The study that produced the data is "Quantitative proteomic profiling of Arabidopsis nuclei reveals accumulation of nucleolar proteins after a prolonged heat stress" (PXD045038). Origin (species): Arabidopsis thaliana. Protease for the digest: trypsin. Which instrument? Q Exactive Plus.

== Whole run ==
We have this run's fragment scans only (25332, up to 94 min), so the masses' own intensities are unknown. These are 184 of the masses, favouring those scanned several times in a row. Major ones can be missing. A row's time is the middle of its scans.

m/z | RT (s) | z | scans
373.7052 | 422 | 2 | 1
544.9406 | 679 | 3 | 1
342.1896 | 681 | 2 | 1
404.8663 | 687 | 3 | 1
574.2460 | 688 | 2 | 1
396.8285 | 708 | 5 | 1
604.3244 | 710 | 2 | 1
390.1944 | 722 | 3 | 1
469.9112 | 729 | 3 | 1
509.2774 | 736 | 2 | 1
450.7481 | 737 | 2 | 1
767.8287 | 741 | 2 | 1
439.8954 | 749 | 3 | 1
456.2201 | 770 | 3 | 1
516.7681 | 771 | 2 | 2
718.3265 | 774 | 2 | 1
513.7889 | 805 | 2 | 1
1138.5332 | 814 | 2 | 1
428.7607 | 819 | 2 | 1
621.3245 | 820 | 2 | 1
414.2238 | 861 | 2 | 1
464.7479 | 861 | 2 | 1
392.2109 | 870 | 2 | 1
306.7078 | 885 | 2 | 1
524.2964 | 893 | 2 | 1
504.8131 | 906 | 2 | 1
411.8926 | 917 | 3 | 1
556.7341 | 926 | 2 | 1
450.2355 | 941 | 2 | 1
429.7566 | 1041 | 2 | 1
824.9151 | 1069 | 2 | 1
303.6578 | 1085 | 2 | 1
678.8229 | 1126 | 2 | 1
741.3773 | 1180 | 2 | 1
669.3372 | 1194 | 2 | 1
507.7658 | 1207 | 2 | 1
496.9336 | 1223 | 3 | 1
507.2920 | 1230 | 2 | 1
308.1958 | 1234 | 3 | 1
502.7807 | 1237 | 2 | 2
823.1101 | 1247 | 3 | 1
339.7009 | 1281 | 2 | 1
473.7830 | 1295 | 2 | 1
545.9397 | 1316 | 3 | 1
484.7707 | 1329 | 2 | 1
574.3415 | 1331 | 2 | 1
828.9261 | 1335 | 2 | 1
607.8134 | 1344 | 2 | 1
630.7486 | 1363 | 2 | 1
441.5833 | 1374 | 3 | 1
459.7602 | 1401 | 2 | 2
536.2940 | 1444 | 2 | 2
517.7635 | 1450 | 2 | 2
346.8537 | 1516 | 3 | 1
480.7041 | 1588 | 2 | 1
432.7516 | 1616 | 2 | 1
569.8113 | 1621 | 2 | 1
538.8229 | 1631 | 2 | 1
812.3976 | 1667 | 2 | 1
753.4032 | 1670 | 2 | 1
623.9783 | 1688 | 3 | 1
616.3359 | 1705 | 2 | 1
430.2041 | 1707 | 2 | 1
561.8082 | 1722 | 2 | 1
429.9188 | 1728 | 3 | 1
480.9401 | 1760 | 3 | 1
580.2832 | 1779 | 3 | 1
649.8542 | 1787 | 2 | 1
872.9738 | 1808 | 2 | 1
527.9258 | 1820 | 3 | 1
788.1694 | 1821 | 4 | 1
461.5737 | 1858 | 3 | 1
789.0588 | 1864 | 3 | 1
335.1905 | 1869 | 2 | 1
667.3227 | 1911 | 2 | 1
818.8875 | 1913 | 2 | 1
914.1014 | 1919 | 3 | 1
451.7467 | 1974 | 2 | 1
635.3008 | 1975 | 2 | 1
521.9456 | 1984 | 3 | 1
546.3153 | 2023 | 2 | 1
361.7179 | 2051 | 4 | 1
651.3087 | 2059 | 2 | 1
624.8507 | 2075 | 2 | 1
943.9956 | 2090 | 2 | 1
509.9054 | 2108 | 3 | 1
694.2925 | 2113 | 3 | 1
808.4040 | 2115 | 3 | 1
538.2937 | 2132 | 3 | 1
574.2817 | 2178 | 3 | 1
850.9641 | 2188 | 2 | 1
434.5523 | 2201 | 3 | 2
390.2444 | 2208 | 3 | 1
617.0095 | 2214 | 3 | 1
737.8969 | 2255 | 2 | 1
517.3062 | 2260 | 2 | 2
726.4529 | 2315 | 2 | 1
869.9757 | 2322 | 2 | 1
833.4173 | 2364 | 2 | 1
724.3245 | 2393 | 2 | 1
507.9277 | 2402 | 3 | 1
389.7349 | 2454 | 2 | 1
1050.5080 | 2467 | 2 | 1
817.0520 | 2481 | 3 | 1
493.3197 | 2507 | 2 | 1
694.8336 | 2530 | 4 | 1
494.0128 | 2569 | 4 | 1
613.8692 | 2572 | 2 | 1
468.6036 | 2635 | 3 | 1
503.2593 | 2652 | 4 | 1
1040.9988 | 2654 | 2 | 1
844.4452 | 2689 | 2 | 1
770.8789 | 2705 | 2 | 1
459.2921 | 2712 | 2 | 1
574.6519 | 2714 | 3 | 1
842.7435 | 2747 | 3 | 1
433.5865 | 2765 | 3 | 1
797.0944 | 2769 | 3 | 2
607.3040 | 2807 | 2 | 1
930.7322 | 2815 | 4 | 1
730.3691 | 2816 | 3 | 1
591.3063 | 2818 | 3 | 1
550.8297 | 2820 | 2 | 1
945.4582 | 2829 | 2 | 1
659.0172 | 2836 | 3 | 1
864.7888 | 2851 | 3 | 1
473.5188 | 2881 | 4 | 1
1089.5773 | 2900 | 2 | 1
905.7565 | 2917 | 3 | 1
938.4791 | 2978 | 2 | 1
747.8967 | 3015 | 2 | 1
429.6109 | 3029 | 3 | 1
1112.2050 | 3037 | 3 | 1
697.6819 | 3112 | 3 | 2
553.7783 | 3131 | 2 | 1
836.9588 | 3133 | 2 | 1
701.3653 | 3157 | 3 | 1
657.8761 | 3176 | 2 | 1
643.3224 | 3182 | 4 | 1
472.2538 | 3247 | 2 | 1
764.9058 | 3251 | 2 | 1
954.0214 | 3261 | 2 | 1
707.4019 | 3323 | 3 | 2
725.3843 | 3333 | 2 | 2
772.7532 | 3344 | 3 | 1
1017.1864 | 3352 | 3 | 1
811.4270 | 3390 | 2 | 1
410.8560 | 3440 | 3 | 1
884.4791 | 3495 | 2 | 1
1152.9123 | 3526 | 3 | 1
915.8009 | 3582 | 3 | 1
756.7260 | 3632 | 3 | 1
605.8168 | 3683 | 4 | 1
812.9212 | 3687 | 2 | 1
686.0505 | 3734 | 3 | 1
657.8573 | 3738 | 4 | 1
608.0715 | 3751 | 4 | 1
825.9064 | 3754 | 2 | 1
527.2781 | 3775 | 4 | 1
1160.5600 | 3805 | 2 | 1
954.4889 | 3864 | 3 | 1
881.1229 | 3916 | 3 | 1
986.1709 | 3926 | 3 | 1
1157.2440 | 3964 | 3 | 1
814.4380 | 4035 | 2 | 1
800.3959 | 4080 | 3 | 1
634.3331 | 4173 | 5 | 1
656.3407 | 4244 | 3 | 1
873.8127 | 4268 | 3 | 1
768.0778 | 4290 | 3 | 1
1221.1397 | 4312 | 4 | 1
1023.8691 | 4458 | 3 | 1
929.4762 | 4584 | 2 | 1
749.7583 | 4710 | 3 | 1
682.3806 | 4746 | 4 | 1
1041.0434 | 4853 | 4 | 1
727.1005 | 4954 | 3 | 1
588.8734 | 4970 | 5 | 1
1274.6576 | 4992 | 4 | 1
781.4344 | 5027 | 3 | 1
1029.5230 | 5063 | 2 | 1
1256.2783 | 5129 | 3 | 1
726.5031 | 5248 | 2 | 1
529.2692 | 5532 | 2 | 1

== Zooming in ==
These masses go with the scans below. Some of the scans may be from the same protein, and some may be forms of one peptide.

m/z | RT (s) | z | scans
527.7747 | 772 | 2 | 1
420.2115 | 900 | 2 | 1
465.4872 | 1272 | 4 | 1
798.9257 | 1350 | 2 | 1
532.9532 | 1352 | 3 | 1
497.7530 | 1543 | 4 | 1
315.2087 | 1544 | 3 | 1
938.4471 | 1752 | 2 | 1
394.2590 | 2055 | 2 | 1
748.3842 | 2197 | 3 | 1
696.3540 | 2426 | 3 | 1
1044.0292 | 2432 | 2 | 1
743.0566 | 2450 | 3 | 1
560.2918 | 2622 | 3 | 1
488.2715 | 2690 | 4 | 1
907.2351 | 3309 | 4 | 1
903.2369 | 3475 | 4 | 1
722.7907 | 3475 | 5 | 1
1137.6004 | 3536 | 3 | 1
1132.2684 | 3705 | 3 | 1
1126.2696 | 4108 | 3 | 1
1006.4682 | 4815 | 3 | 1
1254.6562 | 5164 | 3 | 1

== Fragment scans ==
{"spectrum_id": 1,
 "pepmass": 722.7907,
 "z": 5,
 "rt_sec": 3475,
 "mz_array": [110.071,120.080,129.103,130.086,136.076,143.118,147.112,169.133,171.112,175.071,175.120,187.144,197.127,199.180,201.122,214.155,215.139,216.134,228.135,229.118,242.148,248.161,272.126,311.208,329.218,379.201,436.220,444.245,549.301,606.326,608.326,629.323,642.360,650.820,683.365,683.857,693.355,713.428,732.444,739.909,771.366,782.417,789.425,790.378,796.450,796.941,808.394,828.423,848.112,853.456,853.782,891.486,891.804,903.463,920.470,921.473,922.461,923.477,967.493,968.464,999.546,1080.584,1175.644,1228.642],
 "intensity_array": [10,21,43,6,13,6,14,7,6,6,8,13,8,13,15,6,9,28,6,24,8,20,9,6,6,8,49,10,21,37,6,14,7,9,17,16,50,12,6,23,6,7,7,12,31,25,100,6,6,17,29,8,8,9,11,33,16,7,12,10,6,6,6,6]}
First choice: SKLDGQPELFIHIIPDKTNNTLTIIDSGIGMTK
Confidence: 99%
Other candidates: none
Protein: Heat shock protein 90-2 (HSP90-2, P55737) (or a close relative)
Fragment annotation: y8 at 808.394, y7 at 693.355, y4 at 436.220, y1-18 at 129.103, y6 at 606.326, y9 at 921.473, b14^2 at 796.450, b2 at 216.134, internal LD at 229.118, b13^2 at 739.909, imm F at 120.080, y5 at 549.301, y2 at 248.161, b12^2 at 683.365, internal LD-28 at 201.122, y1 at 147.112, b6 at 629.323, internal TL-28 at 187.144, y8-18 at 790.378, imm H at 110.071, b4 at 444.245, internal TL at 215.139, y9-18 at 903.463, internal TL-18 at 197.127, y3 at 379.201, y15^2 at 789.425, internal GIG at 228.135, b11 at 1228.642, internal GI at 171.112, b3-18 at 311.208, b3 at 329.218, internal GI-28 at 143.118, y1-17 at 130.086

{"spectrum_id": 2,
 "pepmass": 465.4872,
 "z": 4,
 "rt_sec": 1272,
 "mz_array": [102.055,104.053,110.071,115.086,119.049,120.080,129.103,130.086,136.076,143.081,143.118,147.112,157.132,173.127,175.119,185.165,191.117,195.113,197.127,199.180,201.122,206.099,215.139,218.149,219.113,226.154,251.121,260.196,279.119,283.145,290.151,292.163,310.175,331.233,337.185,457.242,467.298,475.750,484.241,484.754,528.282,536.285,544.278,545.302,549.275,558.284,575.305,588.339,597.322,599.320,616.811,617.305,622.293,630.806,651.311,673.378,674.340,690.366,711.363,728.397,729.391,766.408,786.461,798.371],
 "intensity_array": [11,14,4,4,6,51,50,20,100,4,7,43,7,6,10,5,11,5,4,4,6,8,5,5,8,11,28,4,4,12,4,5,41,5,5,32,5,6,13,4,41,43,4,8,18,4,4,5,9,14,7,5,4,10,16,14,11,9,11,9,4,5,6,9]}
First choice: KPEEINKEEYAAFYK
Confidence: 99%
Other candidates: none
Protein: Heat shock protein 90-2 (HSP90-2, P55737) (or a close relative)
Fragment annotation: imm Y at 136.076, imm F at 120.080, y1-18 at 129.103, y1 at 147.112, y4 at 528.282, y2 at 310.175, y3 at 457.242, y1-17 at 130.086, b9^2 at 549.275, y5 at 599.320, b4 at 484.241, internal AF-28 at 191.117, b2 at 226.154, b6 at 711.363, imm E at 102.055, b10^2 at 630.806, b5 at 597.322, internal AF at 219.113, b8-18^2 at 475.750, y2-18 at 292.163, b3-18 at 337.185, b8^2 at 484.754, internal AA-28 at 115.086, b10-17^2 at 622.293, internal AA at 143.081, internal AAF at 290.151

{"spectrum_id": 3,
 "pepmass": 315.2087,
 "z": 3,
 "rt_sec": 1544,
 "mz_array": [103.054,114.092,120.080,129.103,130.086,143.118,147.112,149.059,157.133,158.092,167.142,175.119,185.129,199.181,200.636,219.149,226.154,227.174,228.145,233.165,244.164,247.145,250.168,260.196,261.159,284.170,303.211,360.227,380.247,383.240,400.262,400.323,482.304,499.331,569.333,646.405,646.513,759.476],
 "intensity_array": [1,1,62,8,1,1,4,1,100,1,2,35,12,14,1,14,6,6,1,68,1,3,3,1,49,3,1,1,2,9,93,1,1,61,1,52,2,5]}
First choice: AILFVPKR
Confidence: 99%
Other candidates: none
Protein: Heat shock protein 90-2 (HSP90-2, P55737) (or a close relative)
Fragment annotation: a2 at 157.133, y3 at 400.262, internal LF-28 at 233.165, imm F at 120.080, y4 at 499.331, y5 at 646.405, internal LF at 261.159, y1 at 175.119, internal FV-28 at 219.149, internal IL-28 at 199.181, b2 at 185.129, y3-17 at 383.240, internal IL at 227.174, internal PK at 226.154, y6 at 759.476, internal FV at 247.145, y4^2 at 250.168, y6^2 at 380.247, y3^2 at 200.636, y1-17 at 158.092, internal LFV at 360.227, y4-17 at 482.304, y2 at 303.211

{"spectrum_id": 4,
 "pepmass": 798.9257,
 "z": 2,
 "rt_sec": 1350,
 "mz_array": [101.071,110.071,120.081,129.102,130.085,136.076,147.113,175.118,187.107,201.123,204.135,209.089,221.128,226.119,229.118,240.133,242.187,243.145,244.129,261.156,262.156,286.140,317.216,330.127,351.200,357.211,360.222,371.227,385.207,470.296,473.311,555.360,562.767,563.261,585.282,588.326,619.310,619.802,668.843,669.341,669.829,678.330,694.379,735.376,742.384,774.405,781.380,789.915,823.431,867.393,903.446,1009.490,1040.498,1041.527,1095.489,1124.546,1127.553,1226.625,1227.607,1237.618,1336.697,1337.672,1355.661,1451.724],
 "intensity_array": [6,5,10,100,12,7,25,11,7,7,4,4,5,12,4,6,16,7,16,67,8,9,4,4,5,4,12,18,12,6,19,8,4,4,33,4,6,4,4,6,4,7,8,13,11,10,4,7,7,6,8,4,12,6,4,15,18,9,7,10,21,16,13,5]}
First choice: IKEVSHEWDLVNK
Confidence: 99%
Other candidates: none
Protein: Heat shock protein 90-2 (HSP90-2, P55737) (or a close relative)
Fragment annotation: y1-18 at 129.102, y2 at 261.156, y1 at 147.113, b11 at 1336.697, y4 at 473.311, y9 at 1127.553, b3 at 371.227, y2-17 at 244.129, b2 at 242.187, y11-18 at 1337.672, b9 at 1124.546, y11 at 1355.661, y1-17 at 130.085, y3 at 360.222, y8 at 1040.498, y12^2 at 742.384, b10 at 1237.618, y6 at 774.405, y10 at 1226.625, y7 at 903.446, b6 at 694.379, b7 at 823.431, internal VS at 187.107, parent-18^2 at 789.915, y11^2 at 678.330, internal EV-28 at 201.123, y2-18 at 243.145, b10^2 at 619.310, b4 at 470.296, y11-18^2 at 669.341, imm H at 110.071, b11^2 at 668.843, internal KEV at 357.211, y11-17^2 at 669.829, y5 at 588.326, internal EV at 229.118, b9^2 at 562.767

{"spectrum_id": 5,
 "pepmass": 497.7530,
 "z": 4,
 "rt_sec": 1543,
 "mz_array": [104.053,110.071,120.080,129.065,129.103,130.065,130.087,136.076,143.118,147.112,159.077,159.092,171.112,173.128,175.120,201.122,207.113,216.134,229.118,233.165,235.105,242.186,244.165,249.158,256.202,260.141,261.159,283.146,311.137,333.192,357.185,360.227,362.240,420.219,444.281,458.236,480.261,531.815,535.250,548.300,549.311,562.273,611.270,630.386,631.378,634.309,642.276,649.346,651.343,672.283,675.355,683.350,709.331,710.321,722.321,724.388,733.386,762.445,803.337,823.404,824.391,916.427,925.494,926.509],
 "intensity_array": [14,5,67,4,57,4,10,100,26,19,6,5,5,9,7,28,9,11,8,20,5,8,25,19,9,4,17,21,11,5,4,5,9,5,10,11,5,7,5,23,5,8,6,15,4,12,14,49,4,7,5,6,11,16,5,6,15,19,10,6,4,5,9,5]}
First choice: MKEGQNDIFYITGESKK
Confidence: 99%
Other candidates: none
Protein: Heat shock protein 90-2 (HSP90-2, P55737) (or a close relative)
Fragment annotation: imm Y at 136.076, imm F at 120.080, y1-18 at 129.103, y6 at 649.346, y5 at 548.300, y7 at 762.445, y1 at 147.112, imm M at 104.053, b7 at 803.337, y1-17 at 130.087, y8 at 925.494, y3 at 362.240, b8 at 916.427, b2 at 260.141

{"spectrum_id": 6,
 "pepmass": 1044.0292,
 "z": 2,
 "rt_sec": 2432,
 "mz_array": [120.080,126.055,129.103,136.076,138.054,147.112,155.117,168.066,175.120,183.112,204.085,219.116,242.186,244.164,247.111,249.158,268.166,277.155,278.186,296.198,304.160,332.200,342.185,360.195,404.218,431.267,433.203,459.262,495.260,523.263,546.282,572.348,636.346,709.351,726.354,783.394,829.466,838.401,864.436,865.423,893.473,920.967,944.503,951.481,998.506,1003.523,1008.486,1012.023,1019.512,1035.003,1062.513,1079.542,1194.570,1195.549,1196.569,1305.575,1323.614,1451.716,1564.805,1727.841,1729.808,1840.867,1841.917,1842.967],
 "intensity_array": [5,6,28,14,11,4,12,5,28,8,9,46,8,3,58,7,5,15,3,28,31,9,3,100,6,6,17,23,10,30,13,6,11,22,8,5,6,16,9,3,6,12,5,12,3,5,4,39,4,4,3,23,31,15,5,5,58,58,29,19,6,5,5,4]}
First choice: M[+15.9949]VLYLKEDQLEYLEER
Confidence: 99%
Other candidates: none
Protein: Heat shock protein 90-2 (HSP90-2, P55737)
Fragment annotation: b3 at 360.195, y10 at 1323.614, b2 at 247.111, y11 at 1451.716, a2 at 219.116, parent-64^2 at 1012.023, y9 at 1194.570, y2 at 304.160, b4 at 523.263, y12 at 1564.805, y1 at 175.120, b3-64 at 296.198, b4-64 at 459.262, y8 at 1079.542, y5 at 709.351, y13 at 1727.841, y3 at 433.203, y6 at 838.401, internal LY at 277.155, imm Y at 136.076, y4 at 546.282, y14^2 at 920.967, y7 at 951.481, b5 at 636.346, y13^2 at 864.436, a3 at 332.200, b2-64 at 183.112, y11^2 at 726.354, internal LK at 242.186, internal LY-28 at 249.158, b5-64 at 572.348, b7 at 893.473, y10-18 at 1305.575, parent-18^2 at 1035.003, b3-18 at 342.185, y8-17 at 1062.513

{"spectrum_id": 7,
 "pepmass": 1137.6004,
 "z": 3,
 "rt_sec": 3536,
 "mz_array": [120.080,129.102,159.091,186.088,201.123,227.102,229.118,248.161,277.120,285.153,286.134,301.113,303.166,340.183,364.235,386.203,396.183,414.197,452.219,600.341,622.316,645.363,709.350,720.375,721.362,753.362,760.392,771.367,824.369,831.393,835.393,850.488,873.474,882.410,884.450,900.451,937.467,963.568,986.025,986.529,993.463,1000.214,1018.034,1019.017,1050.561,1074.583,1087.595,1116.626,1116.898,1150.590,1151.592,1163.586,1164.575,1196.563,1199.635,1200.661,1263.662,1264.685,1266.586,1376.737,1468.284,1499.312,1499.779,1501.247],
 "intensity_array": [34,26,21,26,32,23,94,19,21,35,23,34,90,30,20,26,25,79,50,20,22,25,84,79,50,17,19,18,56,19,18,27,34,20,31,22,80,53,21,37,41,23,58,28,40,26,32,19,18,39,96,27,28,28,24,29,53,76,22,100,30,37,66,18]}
First choice: LDGQPELFIHIIPDKTNNTLTIIDSGIGM[+15.9949]TK
Confidence: 99%
Other candidates: none
Protein: Heat shock protein 90-2 (HSP90-2, P55737) (or a close relative)
Fragment annotation: b12 at 1376.737, y11 at 1151.592, b2 at 229.118, y7 at 709.350, y9 at 937.467, b4 at 414.197, y12 at 1264.685, b28-18^2 at 1499.779, y19^2 at 1018.034, y8 at 824.369, b11 at 1263.662, y4 at 452.219, y10 at 1050.561, b10 at 1150.590, y27^2 at 1499.312, y19-64^2 isotope at 986.529, internal DGQ at 301.113, imm F at 120.080, y11-64 at 1087.595, a2 at 201.123, internal GQ at 186.088, a4 at 386.203, y20^2 at 1074.583, y1-18 at 129.102, b4-18 at 396.183, y22^2 at 1199.635, internal PE at 227.102, b3 at 286.134, b8 at 900.451, y6 at 622.316, y19-64^2 at 986.025, internal IHI at 364.235, internal PELFI at 600.341, y2 at 248.161

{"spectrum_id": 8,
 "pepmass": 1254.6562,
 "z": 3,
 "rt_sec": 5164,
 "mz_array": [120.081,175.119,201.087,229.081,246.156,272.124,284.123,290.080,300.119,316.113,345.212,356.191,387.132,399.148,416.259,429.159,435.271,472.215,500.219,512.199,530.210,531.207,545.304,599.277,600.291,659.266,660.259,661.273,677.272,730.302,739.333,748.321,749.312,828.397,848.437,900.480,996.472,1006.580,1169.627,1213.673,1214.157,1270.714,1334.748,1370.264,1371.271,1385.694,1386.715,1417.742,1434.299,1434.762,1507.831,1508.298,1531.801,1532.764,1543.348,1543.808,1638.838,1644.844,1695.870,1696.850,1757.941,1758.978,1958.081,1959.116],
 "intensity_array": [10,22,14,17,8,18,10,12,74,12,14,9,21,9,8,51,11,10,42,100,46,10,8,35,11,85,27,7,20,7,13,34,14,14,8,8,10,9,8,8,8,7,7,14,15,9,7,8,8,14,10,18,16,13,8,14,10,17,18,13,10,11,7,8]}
First choice: [+42.0106]-ADAETFAFQAEINQLLSLIINTFYSNKEIFLR
Confidence: 99%
Other candidates: none
Protein: Heat shock protein 90-2 (HSP90-2, P55737) (or a close relative)
Fragment annotation: b5-18 at 512.199, b6-18 at 659.266, b3 at 300.119, b4 at 429.159, b5 at 530.210, b7 at 748.321, y1 at 175.119, b6 at 677.272, a3 at 272.124, b2 at 229.081, y13 at 1644.844, y12 at 1531.801, y23^2 at 1370.264, a2 at 201.087, internal DAE at 316.113, y3 at 435.271, y14 at 1757.941, imm F at 120.081, y25^2 at 1507.831, y8 at 1006.580, internal INQ at 356.191, y24^2 at 1434.299, y20^2 at 1213.673, y26^2 at 1543.348, y11 at 1417.742, y9 at 1169.627, y22^2 at 1334.748, y16 at 1958.081, b7-18 at 730.302

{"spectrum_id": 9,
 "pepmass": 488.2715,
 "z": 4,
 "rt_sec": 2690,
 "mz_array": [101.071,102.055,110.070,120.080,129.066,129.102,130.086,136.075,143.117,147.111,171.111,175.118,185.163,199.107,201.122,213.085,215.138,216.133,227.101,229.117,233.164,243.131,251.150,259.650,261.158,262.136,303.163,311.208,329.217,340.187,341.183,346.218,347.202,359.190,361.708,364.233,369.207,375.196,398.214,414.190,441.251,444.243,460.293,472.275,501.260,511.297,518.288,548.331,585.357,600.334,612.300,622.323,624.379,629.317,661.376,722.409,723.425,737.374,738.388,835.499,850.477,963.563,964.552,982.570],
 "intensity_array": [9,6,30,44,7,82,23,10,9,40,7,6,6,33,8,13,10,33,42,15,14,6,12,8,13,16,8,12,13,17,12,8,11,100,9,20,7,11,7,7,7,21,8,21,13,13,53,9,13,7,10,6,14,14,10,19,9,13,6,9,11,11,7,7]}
Compared with scan 1, the neutral mass is about 1659.86 Da lighter. Recurring here: that scan's b2, b3, b4, b6 and y1.
First choice: SKLDGQPELFIHIIPDK
Confidence: 99%
Other candidates: none
Protein: Heat shock protein 90-2 (HSP90-2, P55737) (or a close relative)
Fragment annotation: y3 at 359.190, y1-18 at 129.102, imm F at 120.080, internal PE at 227.101, y1 at 147.111, b2 at 216.133, b2-17 at 199.107, imm H at 110.070, y1-17 at 130.086, y4 at 472.275, b4 at 444.243, internal IHI at 364.233, y6 at 722.409, internal PEL at 340.187, y2 at 262.136, internal LD at 229.117, internal LF-28 at 233.164, b6 at 629.317, b5 at 501.260, internal LF at 261.158, y5 at 585.357, internal LFIH at 511.297, b3 at 329.217, internal PD at 213.085, y3-18 at 341.183, internal IH at 251.150, b3-18 at 311.208, internal EL-28 at 215.138, y11^2 at 661.376, b6-17 at 612.300, imm Q at 101.071, y6^2 at 361.708, y7 at 835.499, y9^2 at 548.331, internal LD-28 at 201.122, internal FIH at 398.214, internal PELFI at 600.334, y8 at 982.570, y11^3 at 441.251, y8-18 at 964.552, internal EL at 243.131, imm E at 102.055

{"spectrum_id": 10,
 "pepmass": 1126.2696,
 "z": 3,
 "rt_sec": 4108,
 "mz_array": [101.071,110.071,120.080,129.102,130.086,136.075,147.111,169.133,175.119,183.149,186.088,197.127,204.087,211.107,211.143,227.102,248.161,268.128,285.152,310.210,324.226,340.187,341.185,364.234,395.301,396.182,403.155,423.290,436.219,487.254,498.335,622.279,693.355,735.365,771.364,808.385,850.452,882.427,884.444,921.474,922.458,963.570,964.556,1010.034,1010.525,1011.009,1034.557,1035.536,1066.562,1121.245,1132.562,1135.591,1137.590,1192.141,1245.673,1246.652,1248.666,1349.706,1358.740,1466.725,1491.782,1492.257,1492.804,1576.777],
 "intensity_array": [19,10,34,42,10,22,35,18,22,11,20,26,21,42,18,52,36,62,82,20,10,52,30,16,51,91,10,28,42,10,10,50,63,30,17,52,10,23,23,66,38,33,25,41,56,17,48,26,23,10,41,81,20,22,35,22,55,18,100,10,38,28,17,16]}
Relative to scan 1, this peptide measures about 233.13 Da lighter. The peaks in common include that scan's y1, y2, y4, y7, y8 and y9. Moved by the same mass: that scan's b6 to 396.182 (b4 here).
First choice: LD[-18.0106]GQPELFIHIIPDKTNNTLTIIDSGIGMTK
Confidence: 85%
Other candidates: none
Protein: Heat shock protein 90-2 (HSP90-2, P55737) (or a close relative)
Fragment annotation: b12 at 1358.740, b4 at 396.182, y11 at 1135.591, y9 at 921.474, y7 at 693.355, b3 at 268.128, y12 at 1248.666, y8 at 808.385, internal PE at 227.102, internal PEL at 340.187, b6 at 622.279, y10 at 1034.557, y1-18 at 129.102, b2 at 211.107, y4 at 436.219, b10 at 1132.562, y19^2 at 1010.034, y2 at 248.161, y1 at 147.111, b11 at 1245.673, imm F at 120.080, b7 at 735.365, b8 at 882.427, y20^2 at 1066.562, internal GQ at 186.088, imm Q at 101.071, internal IP at 211.143, y13 at 1349.706, internal IHI at 364.234, internal IP-28 at 183.149, internal IIP at 324.226, internal PELF at 487.254, y1-17 at 130.086, imm H at 110.071

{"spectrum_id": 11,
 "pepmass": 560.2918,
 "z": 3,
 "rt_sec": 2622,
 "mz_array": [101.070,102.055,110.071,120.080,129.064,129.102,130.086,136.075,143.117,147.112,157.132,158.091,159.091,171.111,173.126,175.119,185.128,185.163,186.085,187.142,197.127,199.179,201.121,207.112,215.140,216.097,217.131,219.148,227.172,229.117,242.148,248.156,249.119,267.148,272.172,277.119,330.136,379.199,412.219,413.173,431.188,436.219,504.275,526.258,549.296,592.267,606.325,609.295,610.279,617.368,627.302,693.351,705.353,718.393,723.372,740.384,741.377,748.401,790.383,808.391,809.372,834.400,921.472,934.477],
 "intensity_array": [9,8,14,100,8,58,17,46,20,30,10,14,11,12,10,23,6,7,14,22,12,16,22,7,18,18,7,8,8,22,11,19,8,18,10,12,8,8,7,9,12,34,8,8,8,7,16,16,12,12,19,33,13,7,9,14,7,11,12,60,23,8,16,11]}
Compared with scan 1, the neutral mass is about 1931.06 Da lighter. The peaks in common include scan 1's y2, y3, y4, y5, y6, y7, y8 and y9.
First choice: TNNTLTIIDSGIGMTK
Confidence: 99%
Other candidates: none
Protein: Heat shock protein 90-2 (HSP90-2, P55737) (or a close relative)
Fragment annotation: y8 at 808.391, y1-18 at 129.102, y4 at 436.219, y7 at 693.351, y1 at 147.112, b6-18 at 627.302, y2 at 248.156, b2 at 216.097, y1-17 at 130.086, y9 at 921.472, y6 at 606.325, b7-18 at 740.384, y8-18 at 790.383, b4 at 431.188, y14-18^2 at 723.372, b4-18 at 413.173, b5-18 at 526.258, b3 at 330.136, y5 at 549.296, y3 at 379.199, b7-17 at 741.377

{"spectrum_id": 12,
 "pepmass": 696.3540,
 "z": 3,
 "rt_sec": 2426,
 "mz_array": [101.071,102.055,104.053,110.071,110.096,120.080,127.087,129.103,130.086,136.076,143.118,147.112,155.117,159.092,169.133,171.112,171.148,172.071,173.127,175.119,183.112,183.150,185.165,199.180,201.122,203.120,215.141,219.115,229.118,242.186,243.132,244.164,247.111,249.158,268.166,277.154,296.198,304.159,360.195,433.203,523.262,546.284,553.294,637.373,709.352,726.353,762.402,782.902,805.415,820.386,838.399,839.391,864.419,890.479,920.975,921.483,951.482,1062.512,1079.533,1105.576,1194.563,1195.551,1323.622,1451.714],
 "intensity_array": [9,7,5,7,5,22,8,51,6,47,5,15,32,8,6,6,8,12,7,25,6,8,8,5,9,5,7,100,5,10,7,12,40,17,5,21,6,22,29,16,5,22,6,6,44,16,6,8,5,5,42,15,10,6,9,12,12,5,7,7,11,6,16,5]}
The same neutral mass as scan 6, at another charge and at about the same time. The peaks in common include that scan's y7, y8, y9, y10, y11, y11^2, y13^2 and y14^2.
First choice: M[+15.9949]VLYLKEDQLEYLEER
Confidence: 99%
Other candidates: none
Protein: Heat shock protein 90-2 (HSP90-2, P55737)
Fragment annotation: a2 at 219.115, imm Y at 136.076, y5 at 709.352, y6 at 838.399, b2 at 247.111, b3 at 360.195, y1 at 175.119, y2 at 304.159, y4 at 546.284, internal LY at 277.154, internal LY-28 at 249.158, y11^2 at 726.353, y10 at 1323.622, y3 at 433.203, y14^2 isotope at 921.483, y7 at 951.482, y9 at 1194.563, internal LK at 242.186, y13^2 at 864.419, y14^2 at 920.975, imm Q at 101.071, y12^2 at 782.902, internal LE-28 at 215.141, y8 at 1079.533, internal LE at 243.132, imm E at 102.055, b3-64 at 296.198, b2-64 at 183.112, y11 at 1451.714, y6-18 at 820.386, imm M at 104.053, b4 at 523.262, y8-17 at 1062.512

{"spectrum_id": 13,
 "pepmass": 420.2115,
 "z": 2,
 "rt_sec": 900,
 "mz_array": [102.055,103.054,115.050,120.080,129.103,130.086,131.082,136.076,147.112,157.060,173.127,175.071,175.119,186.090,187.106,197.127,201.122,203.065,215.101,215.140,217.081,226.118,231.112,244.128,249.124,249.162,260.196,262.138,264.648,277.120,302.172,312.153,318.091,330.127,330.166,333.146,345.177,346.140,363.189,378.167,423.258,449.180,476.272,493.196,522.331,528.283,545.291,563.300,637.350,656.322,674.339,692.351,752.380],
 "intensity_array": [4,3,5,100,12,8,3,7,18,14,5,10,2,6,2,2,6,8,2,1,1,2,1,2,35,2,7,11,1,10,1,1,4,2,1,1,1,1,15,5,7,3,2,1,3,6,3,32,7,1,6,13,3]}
First choice: FESLTDK
Confidence: 95%
Other candidates: none
Protein: Heat shock protein 90-2 (HSP90-2, P55737) (or a close relative)
Fragment annotation: imm F at 120.080, a2 at 249.124, y5 at 563.300, y1 at 147.112, y3 at 363.189, y6 at 692.351, y1-18 at 129.103, y2 at 262.138, b2 at 277.120, y1-17 at 130.086, internal SL at 201.122, y6-18 at 674.339, internal SL-28 at 173.127, imm E at 102.055, y5-18 at 545.291, y4 at 476.272, internal LT-18 at 197.127, y2-18 at 244.128, y3-18 at 345.177, internal ESL-18 at 312.153, internal ES at 217.081, internal SLT at 302.172, internal LT at 215.140, b3-18 at 346.140, internal ESL at 330.166

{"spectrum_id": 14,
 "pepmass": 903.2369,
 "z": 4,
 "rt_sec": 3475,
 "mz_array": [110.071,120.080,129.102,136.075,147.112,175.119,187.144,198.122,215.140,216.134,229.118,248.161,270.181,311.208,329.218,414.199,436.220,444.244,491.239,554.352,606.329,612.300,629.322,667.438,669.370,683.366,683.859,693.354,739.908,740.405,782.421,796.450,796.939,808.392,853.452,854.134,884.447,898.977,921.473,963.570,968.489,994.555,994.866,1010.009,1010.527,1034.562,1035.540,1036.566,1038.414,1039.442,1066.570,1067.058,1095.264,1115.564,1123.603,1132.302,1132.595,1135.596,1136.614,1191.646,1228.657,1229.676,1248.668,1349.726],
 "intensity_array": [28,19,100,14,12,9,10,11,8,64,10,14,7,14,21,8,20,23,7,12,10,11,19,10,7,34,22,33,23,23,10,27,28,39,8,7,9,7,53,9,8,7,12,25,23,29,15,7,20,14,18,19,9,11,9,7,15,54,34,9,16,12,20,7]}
Same neutral mass as scan 1, in a different charge state and at about the same time. Recurring here: that scan's b14^2, y1, y2, y4, y6, y7, y8 and y9.
First choice: SKLDGQPELFIHIIPDKTNNTLTIIDSGIGMTK
Confidence: 99%
Other candidates: none
Protein: Heat shock protein 90-2 (HSP90-2, P55737) (or a close relative)
Fragment annotation: y1-18 at 129.102, b2 at 216.134, y11 at 1135.596, y9 at 921.473, y8 at 808.392, b12^2 at 683.366, y7 at 693.354, y10 at 1034.562, imm H at 110.071, b14^2 at 796.450, y19^2 at 1010.009, b13^2 isotope at 740.405, b4 at 444.244, b13^2 at 739.908, b3 at 329.218, y4 at 436.220, y12 at 1248.668, imm F at 120.080, b6 at 629.322, y20^2 at 1066.570, b11 at 1228.657, b3-18 at 311.208, y2 at 248.161, b22-17^2 at 1229.676, y1 at 147.112, b2-18 at 198.122, b10 at 1115.564, b6-17 at 612.300, internal TL-28 at 187.144, y6 at 606.329, internal LD at 229.118, y22^2 at 1191.646, b9 at 968.489, internal TL at 215.140, internal LDGQ at 414.199, y27^3 at 994.555, y13 at 1349.726, parent-17^4 at 898.977

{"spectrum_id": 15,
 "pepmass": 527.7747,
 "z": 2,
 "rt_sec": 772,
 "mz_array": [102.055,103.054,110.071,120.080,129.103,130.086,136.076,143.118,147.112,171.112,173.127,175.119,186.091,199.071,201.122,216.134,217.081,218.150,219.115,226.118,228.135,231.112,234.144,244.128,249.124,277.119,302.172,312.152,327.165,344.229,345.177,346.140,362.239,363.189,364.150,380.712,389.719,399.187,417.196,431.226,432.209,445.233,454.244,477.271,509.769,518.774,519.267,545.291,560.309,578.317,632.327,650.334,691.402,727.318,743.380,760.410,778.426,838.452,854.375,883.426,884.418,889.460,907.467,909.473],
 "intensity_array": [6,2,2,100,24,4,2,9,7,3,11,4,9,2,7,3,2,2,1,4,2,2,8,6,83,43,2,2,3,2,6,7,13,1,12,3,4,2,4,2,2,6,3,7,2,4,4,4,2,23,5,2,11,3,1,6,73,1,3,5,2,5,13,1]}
Against scan 13, the neutral mass is about 215.13 Da heavier. Shared peaks include scan 13's b2 and y1. Moved by the same mass: that scan's y2 to 477.271 (y4 here), y3 to 578.317 (y5 here), y4 to 691.402 (y6 here), y5 to 778.426 (y7 here), y6 to 907.467 (y8 here).
First choice: FESLTDKSK
Confidence: 99%
Other candidates: none
Protein: Heat shock protein 90-2 (HSP90-2, P55737) (or a close relative)
Fragment annotation: imm F at 120.080, a2 at 249.124, y7 at 778.426, b2 at 277.119, y1-18 at 129.103, y5 at 578.317, y8 at 907.467, y3 at 362.239, b3 at 364.150, y6 at 691.402, internal SL-28 at 173.127, y2 at 234.144, b3-18 at 346.140, internal SL at 201.122, y4 at 477.271, y1 at 147.112, internal DK at 244.128, internal TDK at 345.177, y7-18 at 760.410, y8-18^2 at 445.233, imm E at 102.055, y8-18 at 889.460, y7^2 at 389.719, parent-17^2 at 519.267, y1-17 at 130.086, parent-18^2 at 518.774, internal SLTD at 417.196, y7-18^2 at 380.712, y2-18 at 216.134, y8^2 at 454.244, internal TDK-18 at 327.165, y5-18 at 560.309, y3-18 at 344.229, internal ES at 217.081, internal SLT at 302.172, internal TDKS at 432.209, internal ES-18 at 199.071

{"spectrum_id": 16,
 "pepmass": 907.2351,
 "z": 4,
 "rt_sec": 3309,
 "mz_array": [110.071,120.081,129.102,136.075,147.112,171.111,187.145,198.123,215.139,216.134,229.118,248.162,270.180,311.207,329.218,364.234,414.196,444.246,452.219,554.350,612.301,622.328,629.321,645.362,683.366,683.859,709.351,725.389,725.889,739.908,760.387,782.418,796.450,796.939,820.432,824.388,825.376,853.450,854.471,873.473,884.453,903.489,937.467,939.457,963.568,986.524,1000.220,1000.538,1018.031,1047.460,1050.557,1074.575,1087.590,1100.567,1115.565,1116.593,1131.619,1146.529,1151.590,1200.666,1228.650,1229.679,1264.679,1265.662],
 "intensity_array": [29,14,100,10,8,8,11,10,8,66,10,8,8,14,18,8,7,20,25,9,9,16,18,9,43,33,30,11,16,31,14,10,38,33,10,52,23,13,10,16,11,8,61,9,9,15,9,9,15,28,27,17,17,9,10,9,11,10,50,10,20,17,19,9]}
Compared with scan 14, this peptide measures about 15.99 Da heavier. The peaks in common include that scan's b6, b10, b11, b12^2, b13^2, b14^2, y1 and y2. Shifted by that mass: scan 14's y4 to 452.219, y6 to 622.328, y7 to 709.351, y8 to 824.388, y9 to 937.467.
First choice: SKLDGQPELFIHIIPDKTNNTLTIIDSGIGM[+15.9949]TK
Confidence: 99%
Other candidates: none
Protein: Heat shock protein 90-2 (HSP90-2, P55737) (or a close relative)
Fragment annotation: y1-18 at 129.102, b2 at 216.134, y9 at 937.467, y8 at 824.388, y11 at 1151.590, b12^2 at 683.366, b14^2 at 796.450, b13^2 at 739.908, y7 at 709.351, imm H at 110.071, y10 at 1050.557, y4 at 452.219, b4 at 444.246, b11 at 1228.650, y12 at 1264.679, b6 at 629.321, b3 at 329.218, y20^2 at 1074.575, y9-64 at 873.473, y6 at 622.328, y19^2 at 1018.031, imm F at 120.081, b3-18 at 311.207, y8-64 at 760.387, y31^4 at 853.450, internal TL-28 at 187.145, b2-18 at 198.123, b10 at 1115.565, internal LD at 229.118, a11 at 1200.666, b6-17 at 612.301, y7-64 at 645.362, internal GI at 171.111, internal TL at 215.139, y1 at 147.112, y2 at 248.162, internal IHI at 364.234, internal LDGQ at 414.196

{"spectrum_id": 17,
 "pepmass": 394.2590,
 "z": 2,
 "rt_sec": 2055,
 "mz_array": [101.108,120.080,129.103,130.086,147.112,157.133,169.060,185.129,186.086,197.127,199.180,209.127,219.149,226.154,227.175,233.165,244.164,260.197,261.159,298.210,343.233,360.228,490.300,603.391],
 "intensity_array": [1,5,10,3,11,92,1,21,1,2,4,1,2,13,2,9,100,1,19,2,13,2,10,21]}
Relative to scan 3, this peptide measures about 156.10 Da lighter. Recurring here: scan 3's b2. Shifted by that mass: that scan's y2 to 147.112 (y1 here), y3 to 244.164 (y2 here), y4 to 343.233 (y3 here), y5 to 490.300 (y4 here).
First choice: AILFVPK
Confidence: 99%
Other candidates: none
Protein: Heat shock protein 90-2 (HSP90-2, P55737) (or a close relative)
Fragment annotation: y2 at 244.164, a2 at 157.133, b2 at 185.129, internal LF at 261.159, y2-18 at 226.154, y3 at 343.233, y1 at 147.112, y1-18 at 129.103, y4 at 490.300, internal LF-28 at 233.165, imm F at 120.080, internal IL-28 at 199.180, y1-17 at 130.086, internal VP at 197.127, internal IL at 227.175, internal LFV at 360.228, b3 at 298.210, imm K at 101.108

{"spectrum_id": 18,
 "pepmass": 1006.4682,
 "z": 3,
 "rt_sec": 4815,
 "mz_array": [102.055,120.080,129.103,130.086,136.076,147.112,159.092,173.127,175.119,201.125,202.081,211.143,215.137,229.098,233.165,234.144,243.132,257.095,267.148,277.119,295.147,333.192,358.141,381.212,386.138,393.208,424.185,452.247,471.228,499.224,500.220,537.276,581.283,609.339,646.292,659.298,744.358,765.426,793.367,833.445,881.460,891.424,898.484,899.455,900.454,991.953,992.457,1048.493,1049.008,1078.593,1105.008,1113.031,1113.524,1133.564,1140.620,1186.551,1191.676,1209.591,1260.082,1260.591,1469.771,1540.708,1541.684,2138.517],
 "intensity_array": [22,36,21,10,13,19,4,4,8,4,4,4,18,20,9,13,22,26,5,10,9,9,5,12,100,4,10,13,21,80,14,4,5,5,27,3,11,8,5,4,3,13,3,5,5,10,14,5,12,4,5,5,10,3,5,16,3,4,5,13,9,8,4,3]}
First choice: C[+39.9949]LELFFEIAENKEDYNKFYEAFSK
Confidence: 75%
Other candidates: none
Protein: Heat shock protein 90-2 (HSP90-2, P55737) (or a close relative), if the peptide is right
Fragment annotation: b3 at 386.138, b4 at 499.224, imm F at 120.080, b5 at 646.292, b2 at 257.095, imm E at 102.055, internal LE at 243.132, y1-18 at 129.103, a4 at 471.228, a2 at 229.098, y1 at 147.112, internal LE-28 at 215.137, y19^2 at 1186.551, y16^2 isotope at 992.457, y4 at 452.247, y20^2 isotope at 1260.591, y7 at 891.424, y2 at 234.144, imm Y at 136.076, y3 at 381.212, y6 at 744.358, y1-17 at 130.086, internal FE at 277.119, y16^2 at 991.953, internal FFE at 424.185, y18^2 isotope at 1113.524, y12 at 1540.708, y18^2 at 1113.031, y17^2 at 1048.493, y5 at 581.283, a3 at 358.141, b6 at 793.367, y20^2 at 1260.082, y9 at 1133.564

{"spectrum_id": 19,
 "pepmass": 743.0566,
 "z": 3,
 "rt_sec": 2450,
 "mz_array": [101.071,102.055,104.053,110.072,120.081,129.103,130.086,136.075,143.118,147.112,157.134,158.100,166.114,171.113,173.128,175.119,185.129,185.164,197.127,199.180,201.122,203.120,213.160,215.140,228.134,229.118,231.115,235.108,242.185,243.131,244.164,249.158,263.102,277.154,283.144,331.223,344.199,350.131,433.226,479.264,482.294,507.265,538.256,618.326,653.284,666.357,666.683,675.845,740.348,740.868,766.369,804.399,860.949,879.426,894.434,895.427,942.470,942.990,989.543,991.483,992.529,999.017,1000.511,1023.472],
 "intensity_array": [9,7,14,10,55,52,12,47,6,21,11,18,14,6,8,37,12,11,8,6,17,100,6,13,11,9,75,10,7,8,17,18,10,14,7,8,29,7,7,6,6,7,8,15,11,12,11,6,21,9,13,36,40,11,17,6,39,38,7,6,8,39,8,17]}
First choice: MVLYLKEDQLEYLEERR
Confidence: 99%
Other candidates: none
Protein: Heat shock protein 90-2 (HSP90-2, P55737)
Fragment annotation: a2 at 203.120, b2 at 231.115, imm Y at 136.075, y13^2 at 860.949, y15^2 at 999.017, y14^2 at 942.470, y1 at 175.119, y12^2 at 804.399, b3 at 344.199, y11^2 at 740.348, internal LY-28 at 249.158, y9^2 at 618.326, y2^2 at 166.114, internal LY at 277.154, imm M at 104.053, internal VL-28 at 185.164, imm Q at 101.071, b8 at 992.529, y2 at 331.223, imm E at 102.055, b4 at 507.265, y6^2 at 433.226, internal LK at 242.185, internal VL at 213.160, y10^2 at 675.845

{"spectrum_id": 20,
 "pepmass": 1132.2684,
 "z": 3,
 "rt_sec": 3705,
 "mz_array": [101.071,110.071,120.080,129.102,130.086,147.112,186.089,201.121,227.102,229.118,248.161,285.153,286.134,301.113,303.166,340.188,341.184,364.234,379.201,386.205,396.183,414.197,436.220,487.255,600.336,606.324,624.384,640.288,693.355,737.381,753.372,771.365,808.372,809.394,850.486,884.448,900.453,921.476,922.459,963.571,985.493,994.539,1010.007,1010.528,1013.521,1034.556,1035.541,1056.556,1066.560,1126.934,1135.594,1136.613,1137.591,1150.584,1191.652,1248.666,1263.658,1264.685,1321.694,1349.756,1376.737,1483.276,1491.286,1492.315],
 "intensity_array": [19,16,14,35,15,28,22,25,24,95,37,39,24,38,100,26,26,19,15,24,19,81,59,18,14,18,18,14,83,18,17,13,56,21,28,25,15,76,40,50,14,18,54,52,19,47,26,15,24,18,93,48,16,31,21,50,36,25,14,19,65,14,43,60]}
Relative to scan 7, the neutral mass is about 16.00 Da lighter. The peaks in common include that scan's b2, b3, b4, b8, b10, b11, b12 and y2. Shifted by that mass: scan 7's y4 to 436.220, y6 to 606.324, y7 to 693.355, y8 to 808.372, y9 to 921.476.
First choice: LDGQPELFIHIIPDKTNNTLTIIDSGIGMTK
Confidence: 99%
Other candidates: none
Protein: Heat shock protein 90-2 (HSP90-2, P55737) (or a close relative)
Fragment annotation: b2 at 229.118, y11 at 1135.594, y7 at 693.355, b4 at 414.197, y9 at 921.476, b12 at 1376.737, y4 at 436.220, y8 at 808.372, y19^2 at 1010.007, y12 at 1248.666, y10 at 1034.556, y27^2 at 1491.286, internal DGQ at 301.113, y2 at 248.161, b11 at 1263.658, y1-18 at 129.102, b10 at 1150.584, y1 at 147.112, a2 at 201.121, b3 at 286.134, internal PE at 227.102, y20^2 at 1066.560, y22^2 at 1191.652, y13 at 1349.756, imm Q at 101.071, internal IHI at 364.234, b4-18 at 396.183, b9 at 1013.521, internal PELF at 487.255, y6 at 606.324, b7 at 753.372, imm H at 110.071, y3 at 379.201, y1-17 at 130.086, b8 at 900.453, imm F at 120.080, b6 at 640.288, internal PELFI at 600.336, y24^2 at 1321.694

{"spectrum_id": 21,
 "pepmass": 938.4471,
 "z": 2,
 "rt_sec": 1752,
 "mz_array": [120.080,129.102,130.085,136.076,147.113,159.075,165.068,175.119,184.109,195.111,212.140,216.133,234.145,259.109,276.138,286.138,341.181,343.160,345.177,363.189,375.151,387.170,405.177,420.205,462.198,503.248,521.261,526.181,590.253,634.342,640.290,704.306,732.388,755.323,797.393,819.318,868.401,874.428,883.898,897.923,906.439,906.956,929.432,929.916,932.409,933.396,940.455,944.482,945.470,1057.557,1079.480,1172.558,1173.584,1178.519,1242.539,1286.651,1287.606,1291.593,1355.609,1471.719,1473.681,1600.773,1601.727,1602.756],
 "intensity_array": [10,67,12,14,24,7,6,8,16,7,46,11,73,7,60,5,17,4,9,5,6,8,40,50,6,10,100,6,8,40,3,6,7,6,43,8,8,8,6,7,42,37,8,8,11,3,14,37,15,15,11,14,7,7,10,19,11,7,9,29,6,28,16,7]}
First choice: M[+15.9949]KEGQNDIFYITGESK
Confidence: 99%
Other candidates: none
Protein: Heat shock protein 90-2 (HSP90-2, P55737) (or a close relative)
Fragment annotation: y5 at 521.261, y2 at 234.145, y1-18 at 129.102, b2 at 276.138, y4 at 420.205, b2-64 at 212.140, y7 at 797.393, parent-64^2 at 906.439, b3 at 405.177, y6 at 634.342, y8 at 944.482, y13 at 1471.719, y14 at 1600.773, y1 at 147.113, y11 at 1286.651, b3-64 at 341.181, y9 at 1057.557, imm Y at 136.076, y1-17 at 130.085, b9 at 1079.480, y2-18 at 216.133, b8 at 932.409, b10 at 1242.539, imm F at 120.080, y5-18 at 503.248, y3-18 at 345.177, b11 at 1355.609, b3-18 at 387.170, b5 at 590.253, b7 at 819.318, parent-17^2 at 929.916, parent-18^2 at 929.432, b2-17 at 259.109, internal TG at 159.075, b6 at 704.306, b4 at 462.198, internal TGES at 375.151, y3 at 363.189, internal NDI at 343.160

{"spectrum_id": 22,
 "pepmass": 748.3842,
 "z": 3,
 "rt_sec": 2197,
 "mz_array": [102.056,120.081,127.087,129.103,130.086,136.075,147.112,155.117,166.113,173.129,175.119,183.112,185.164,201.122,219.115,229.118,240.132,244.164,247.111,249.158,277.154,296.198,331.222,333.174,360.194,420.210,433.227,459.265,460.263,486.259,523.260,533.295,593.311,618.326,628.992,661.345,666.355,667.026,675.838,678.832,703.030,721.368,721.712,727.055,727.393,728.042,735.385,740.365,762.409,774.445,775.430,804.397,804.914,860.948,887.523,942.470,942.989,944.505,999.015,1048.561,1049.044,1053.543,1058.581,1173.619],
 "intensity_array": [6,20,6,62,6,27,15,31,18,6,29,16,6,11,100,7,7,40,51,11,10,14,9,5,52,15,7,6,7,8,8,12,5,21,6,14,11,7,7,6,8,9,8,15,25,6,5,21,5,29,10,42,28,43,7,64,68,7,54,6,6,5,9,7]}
Compared with scan 19, the neutral mass is about 15.98 Da heavier. Shared peaks include that scan's y6^2, y9^2, y10^2, y11^2, y12^2, y13^2, y14^2 and y15^2. Shifted by that mass: that scan's b4 to 523.260.
First choice: M[+15.9949]VLYLKEDQLEYLEERR
Confidence: 99%
Other candidates: none
Protein: Heat shock protein 90-2 (HSP90-2, P55737)
Fragment annotation: a2 at 219.115, y14^2 at 942.470, y15^2 at 999.015, b3 at 360.194, b2 at 247.111, y13^2 at 860.948, y12^2 at 804.397, y1 at 175.119, imm Y at 136.075, parent-64^3 isotope at 727.393, y9^2 at 618.326, y11^2 at 740.365, y2^2 at 166.113, b2-64 at 183.112, parent-64^3 at 727.055, b3-64 at 296.198, y15^3 at 666.355, internal LY-28 at 249.158, internal LY at 277.154, y2 at 331.222, b4 at 523.260, internal LKED at 486.259, y6^2 at 433.227, y3 at 460.263, y10^2 at 675.838, b8-64 at 944.505, imm E at 102.056, y16^2 at 1048.561

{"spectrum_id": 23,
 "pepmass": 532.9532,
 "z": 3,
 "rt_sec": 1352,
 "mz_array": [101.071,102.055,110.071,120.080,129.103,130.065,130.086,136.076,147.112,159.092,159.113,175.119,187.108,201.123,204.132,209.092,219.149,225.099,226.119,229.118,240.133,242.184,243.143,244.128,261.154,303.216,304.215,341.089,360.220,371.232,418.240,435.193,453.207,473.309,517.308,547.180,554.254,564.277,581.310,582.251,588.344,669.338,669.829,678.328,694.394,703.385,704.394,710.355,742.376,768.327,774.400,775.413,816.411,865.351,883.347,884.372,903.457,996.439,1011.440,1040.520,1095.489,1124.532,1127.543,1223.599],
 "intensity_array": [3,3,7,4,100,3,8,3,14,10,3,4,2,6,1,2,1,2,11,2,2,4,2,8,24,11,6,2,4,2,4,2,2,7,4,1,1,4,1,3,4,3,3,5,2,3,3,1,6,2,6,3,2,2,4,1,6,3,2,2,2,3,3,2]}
Same neutral mass as scan 4, at another charge and at about the same time. Shared peaks include scan 4's y3, y4, y6, y7, y8, y9, y11^2 and y12^2.
First choice: IKEVSHEWDLVNK
Confidence: 99%
Other candidates: none
Protein: Heat shock protein 90-2 (HSP90-2, P55737) (or a close relative)
Fragment annotation: y1-18 at 129.103, y2 at 261.154, y1 at 147.112, imm W at 159.092, y2-17 at 244.128, y1-17 at 130.086, imm H at 110.071, y4 at 473.309, y7 at 903.457, y6 at 774.400, y12^2 at 742.376, y11^2 at 678.328, y5 at 588.344, y3 at 360.220, b2 at 242.184, y9^2 at 564.277, y11-18^2 at 669.338, y11-17^2 at 669.829, y9 at 1127.543, imm E at 102.055, b9 at 1124.532, internal EVSH at 453.207, y2-18 at 243.143, y8 at 1040.520, b3 at 371.232, b6 at 694.394, b9-17^2 at 554.254

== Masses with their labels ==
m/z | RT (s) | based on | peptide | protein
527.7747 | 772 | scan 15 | FESLTDKSK | HSP90-2 (or a close relative)
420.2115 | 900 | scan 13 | FESLTDK | HSP90-2 (or a close relative)
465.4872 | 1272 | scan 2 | KPEEINKEEYAAFYK | HSP90-2 (or a close relative)
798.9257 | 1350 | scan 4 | IKEVSHEWDLVNK | HSP90-2 (or a close relative)
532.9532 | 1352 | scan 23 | IKEVSHEWDLVNK | HSP90-2 (or a close relative)
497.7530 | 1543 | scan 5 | MKEGQNDIFYITGESKK | HSP90-2 (or a close relative)
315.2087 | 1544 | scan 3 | AILFVPKR | HSP90-2 (or a close relative)
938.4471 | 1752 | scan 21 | M[+15.9949]KEGQNDIFYITGESK | HSP90-2 (or a close relative)
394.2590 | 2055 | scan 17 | AILFVPK | HSP90-2 (or a close relative)
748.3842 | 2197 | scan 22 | M[+15.9949]VLYLKEDQLEYLEERR | HSP90-2
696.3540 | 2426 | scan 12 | M[+15.9949]VLYLKEDQLEYLEER | HSP90-2
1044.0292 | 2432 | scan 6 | M[+15.9949]VLYLKEDQLEYLEER | HSP90-2
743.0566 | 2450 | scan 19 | MVLYLKEDQLEYLEERR | HSP90-2
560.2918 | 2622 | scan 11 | TNNTLTIIDSGIGMTK | HSP90-2 (or a close relative)
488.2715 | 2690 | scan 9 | SKLDGQPELFIHIIPDK | HSP90-2 (or a close relative)
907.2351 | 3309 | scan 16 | SKLDGQPELFIHIIPDKTNNTLTIIDSGIGM[+15.9949]TK | HSP90-2 (or a close relative)
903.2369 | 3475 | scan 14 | SKLDGQPELFIHIIPDKTNNTLTIIDSGIGMTK | HSP90-2 (or a close relative)
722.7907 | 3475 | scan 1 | SKLDGQPELFIHIIPDKTNNTLTIIDSGIGMTK | HSP90-2 (or a close relative)
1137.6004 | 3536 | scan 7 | LDGQPELFIHIIPDKTNNTLTIIDSGIGM[+15.9949]TK | HSP90-2 (or a close relative)
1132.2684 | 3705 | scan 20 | LDGQPELFIHIIPDKTNNTLTIIDSGIGMTK | HSP90-2 (or a close relative)
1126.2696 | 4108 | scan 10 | LD[-18.0106]GQPELFIHIIPDKTNNTLTIIDSGIGMTK | HSP90-2 (or a close relative)
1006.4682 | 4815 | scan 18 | C[+39.9949]LELFFEIAENKEDYNKFYEAFSK (uncertain) | HSP90-2 (or a close relative), if the peptide is right
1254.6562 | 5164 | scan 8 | [+42.0106]-ADAETFAFQAEINQLLSLIINTFYSNKEIFLR | HSP90-2 (or a close relative)

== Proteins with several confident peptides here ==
- Scans 1, 2, 3, 4, 5, 6, 7, 8, 9, 10, 11, 12, 13, 14, 15, 16, 17, 19, 20, 21, 22 and 23: 15 peptides of Heat shock protein 90-2 (HSP90-2, P55737). These scans cover residues 2-33, 48-87, 174-190, 251-263, 271-285, 310-317 and 455-471 of its 699 residues. 13 of the peptides could also come from a close relative. Scan 18 may belong here too.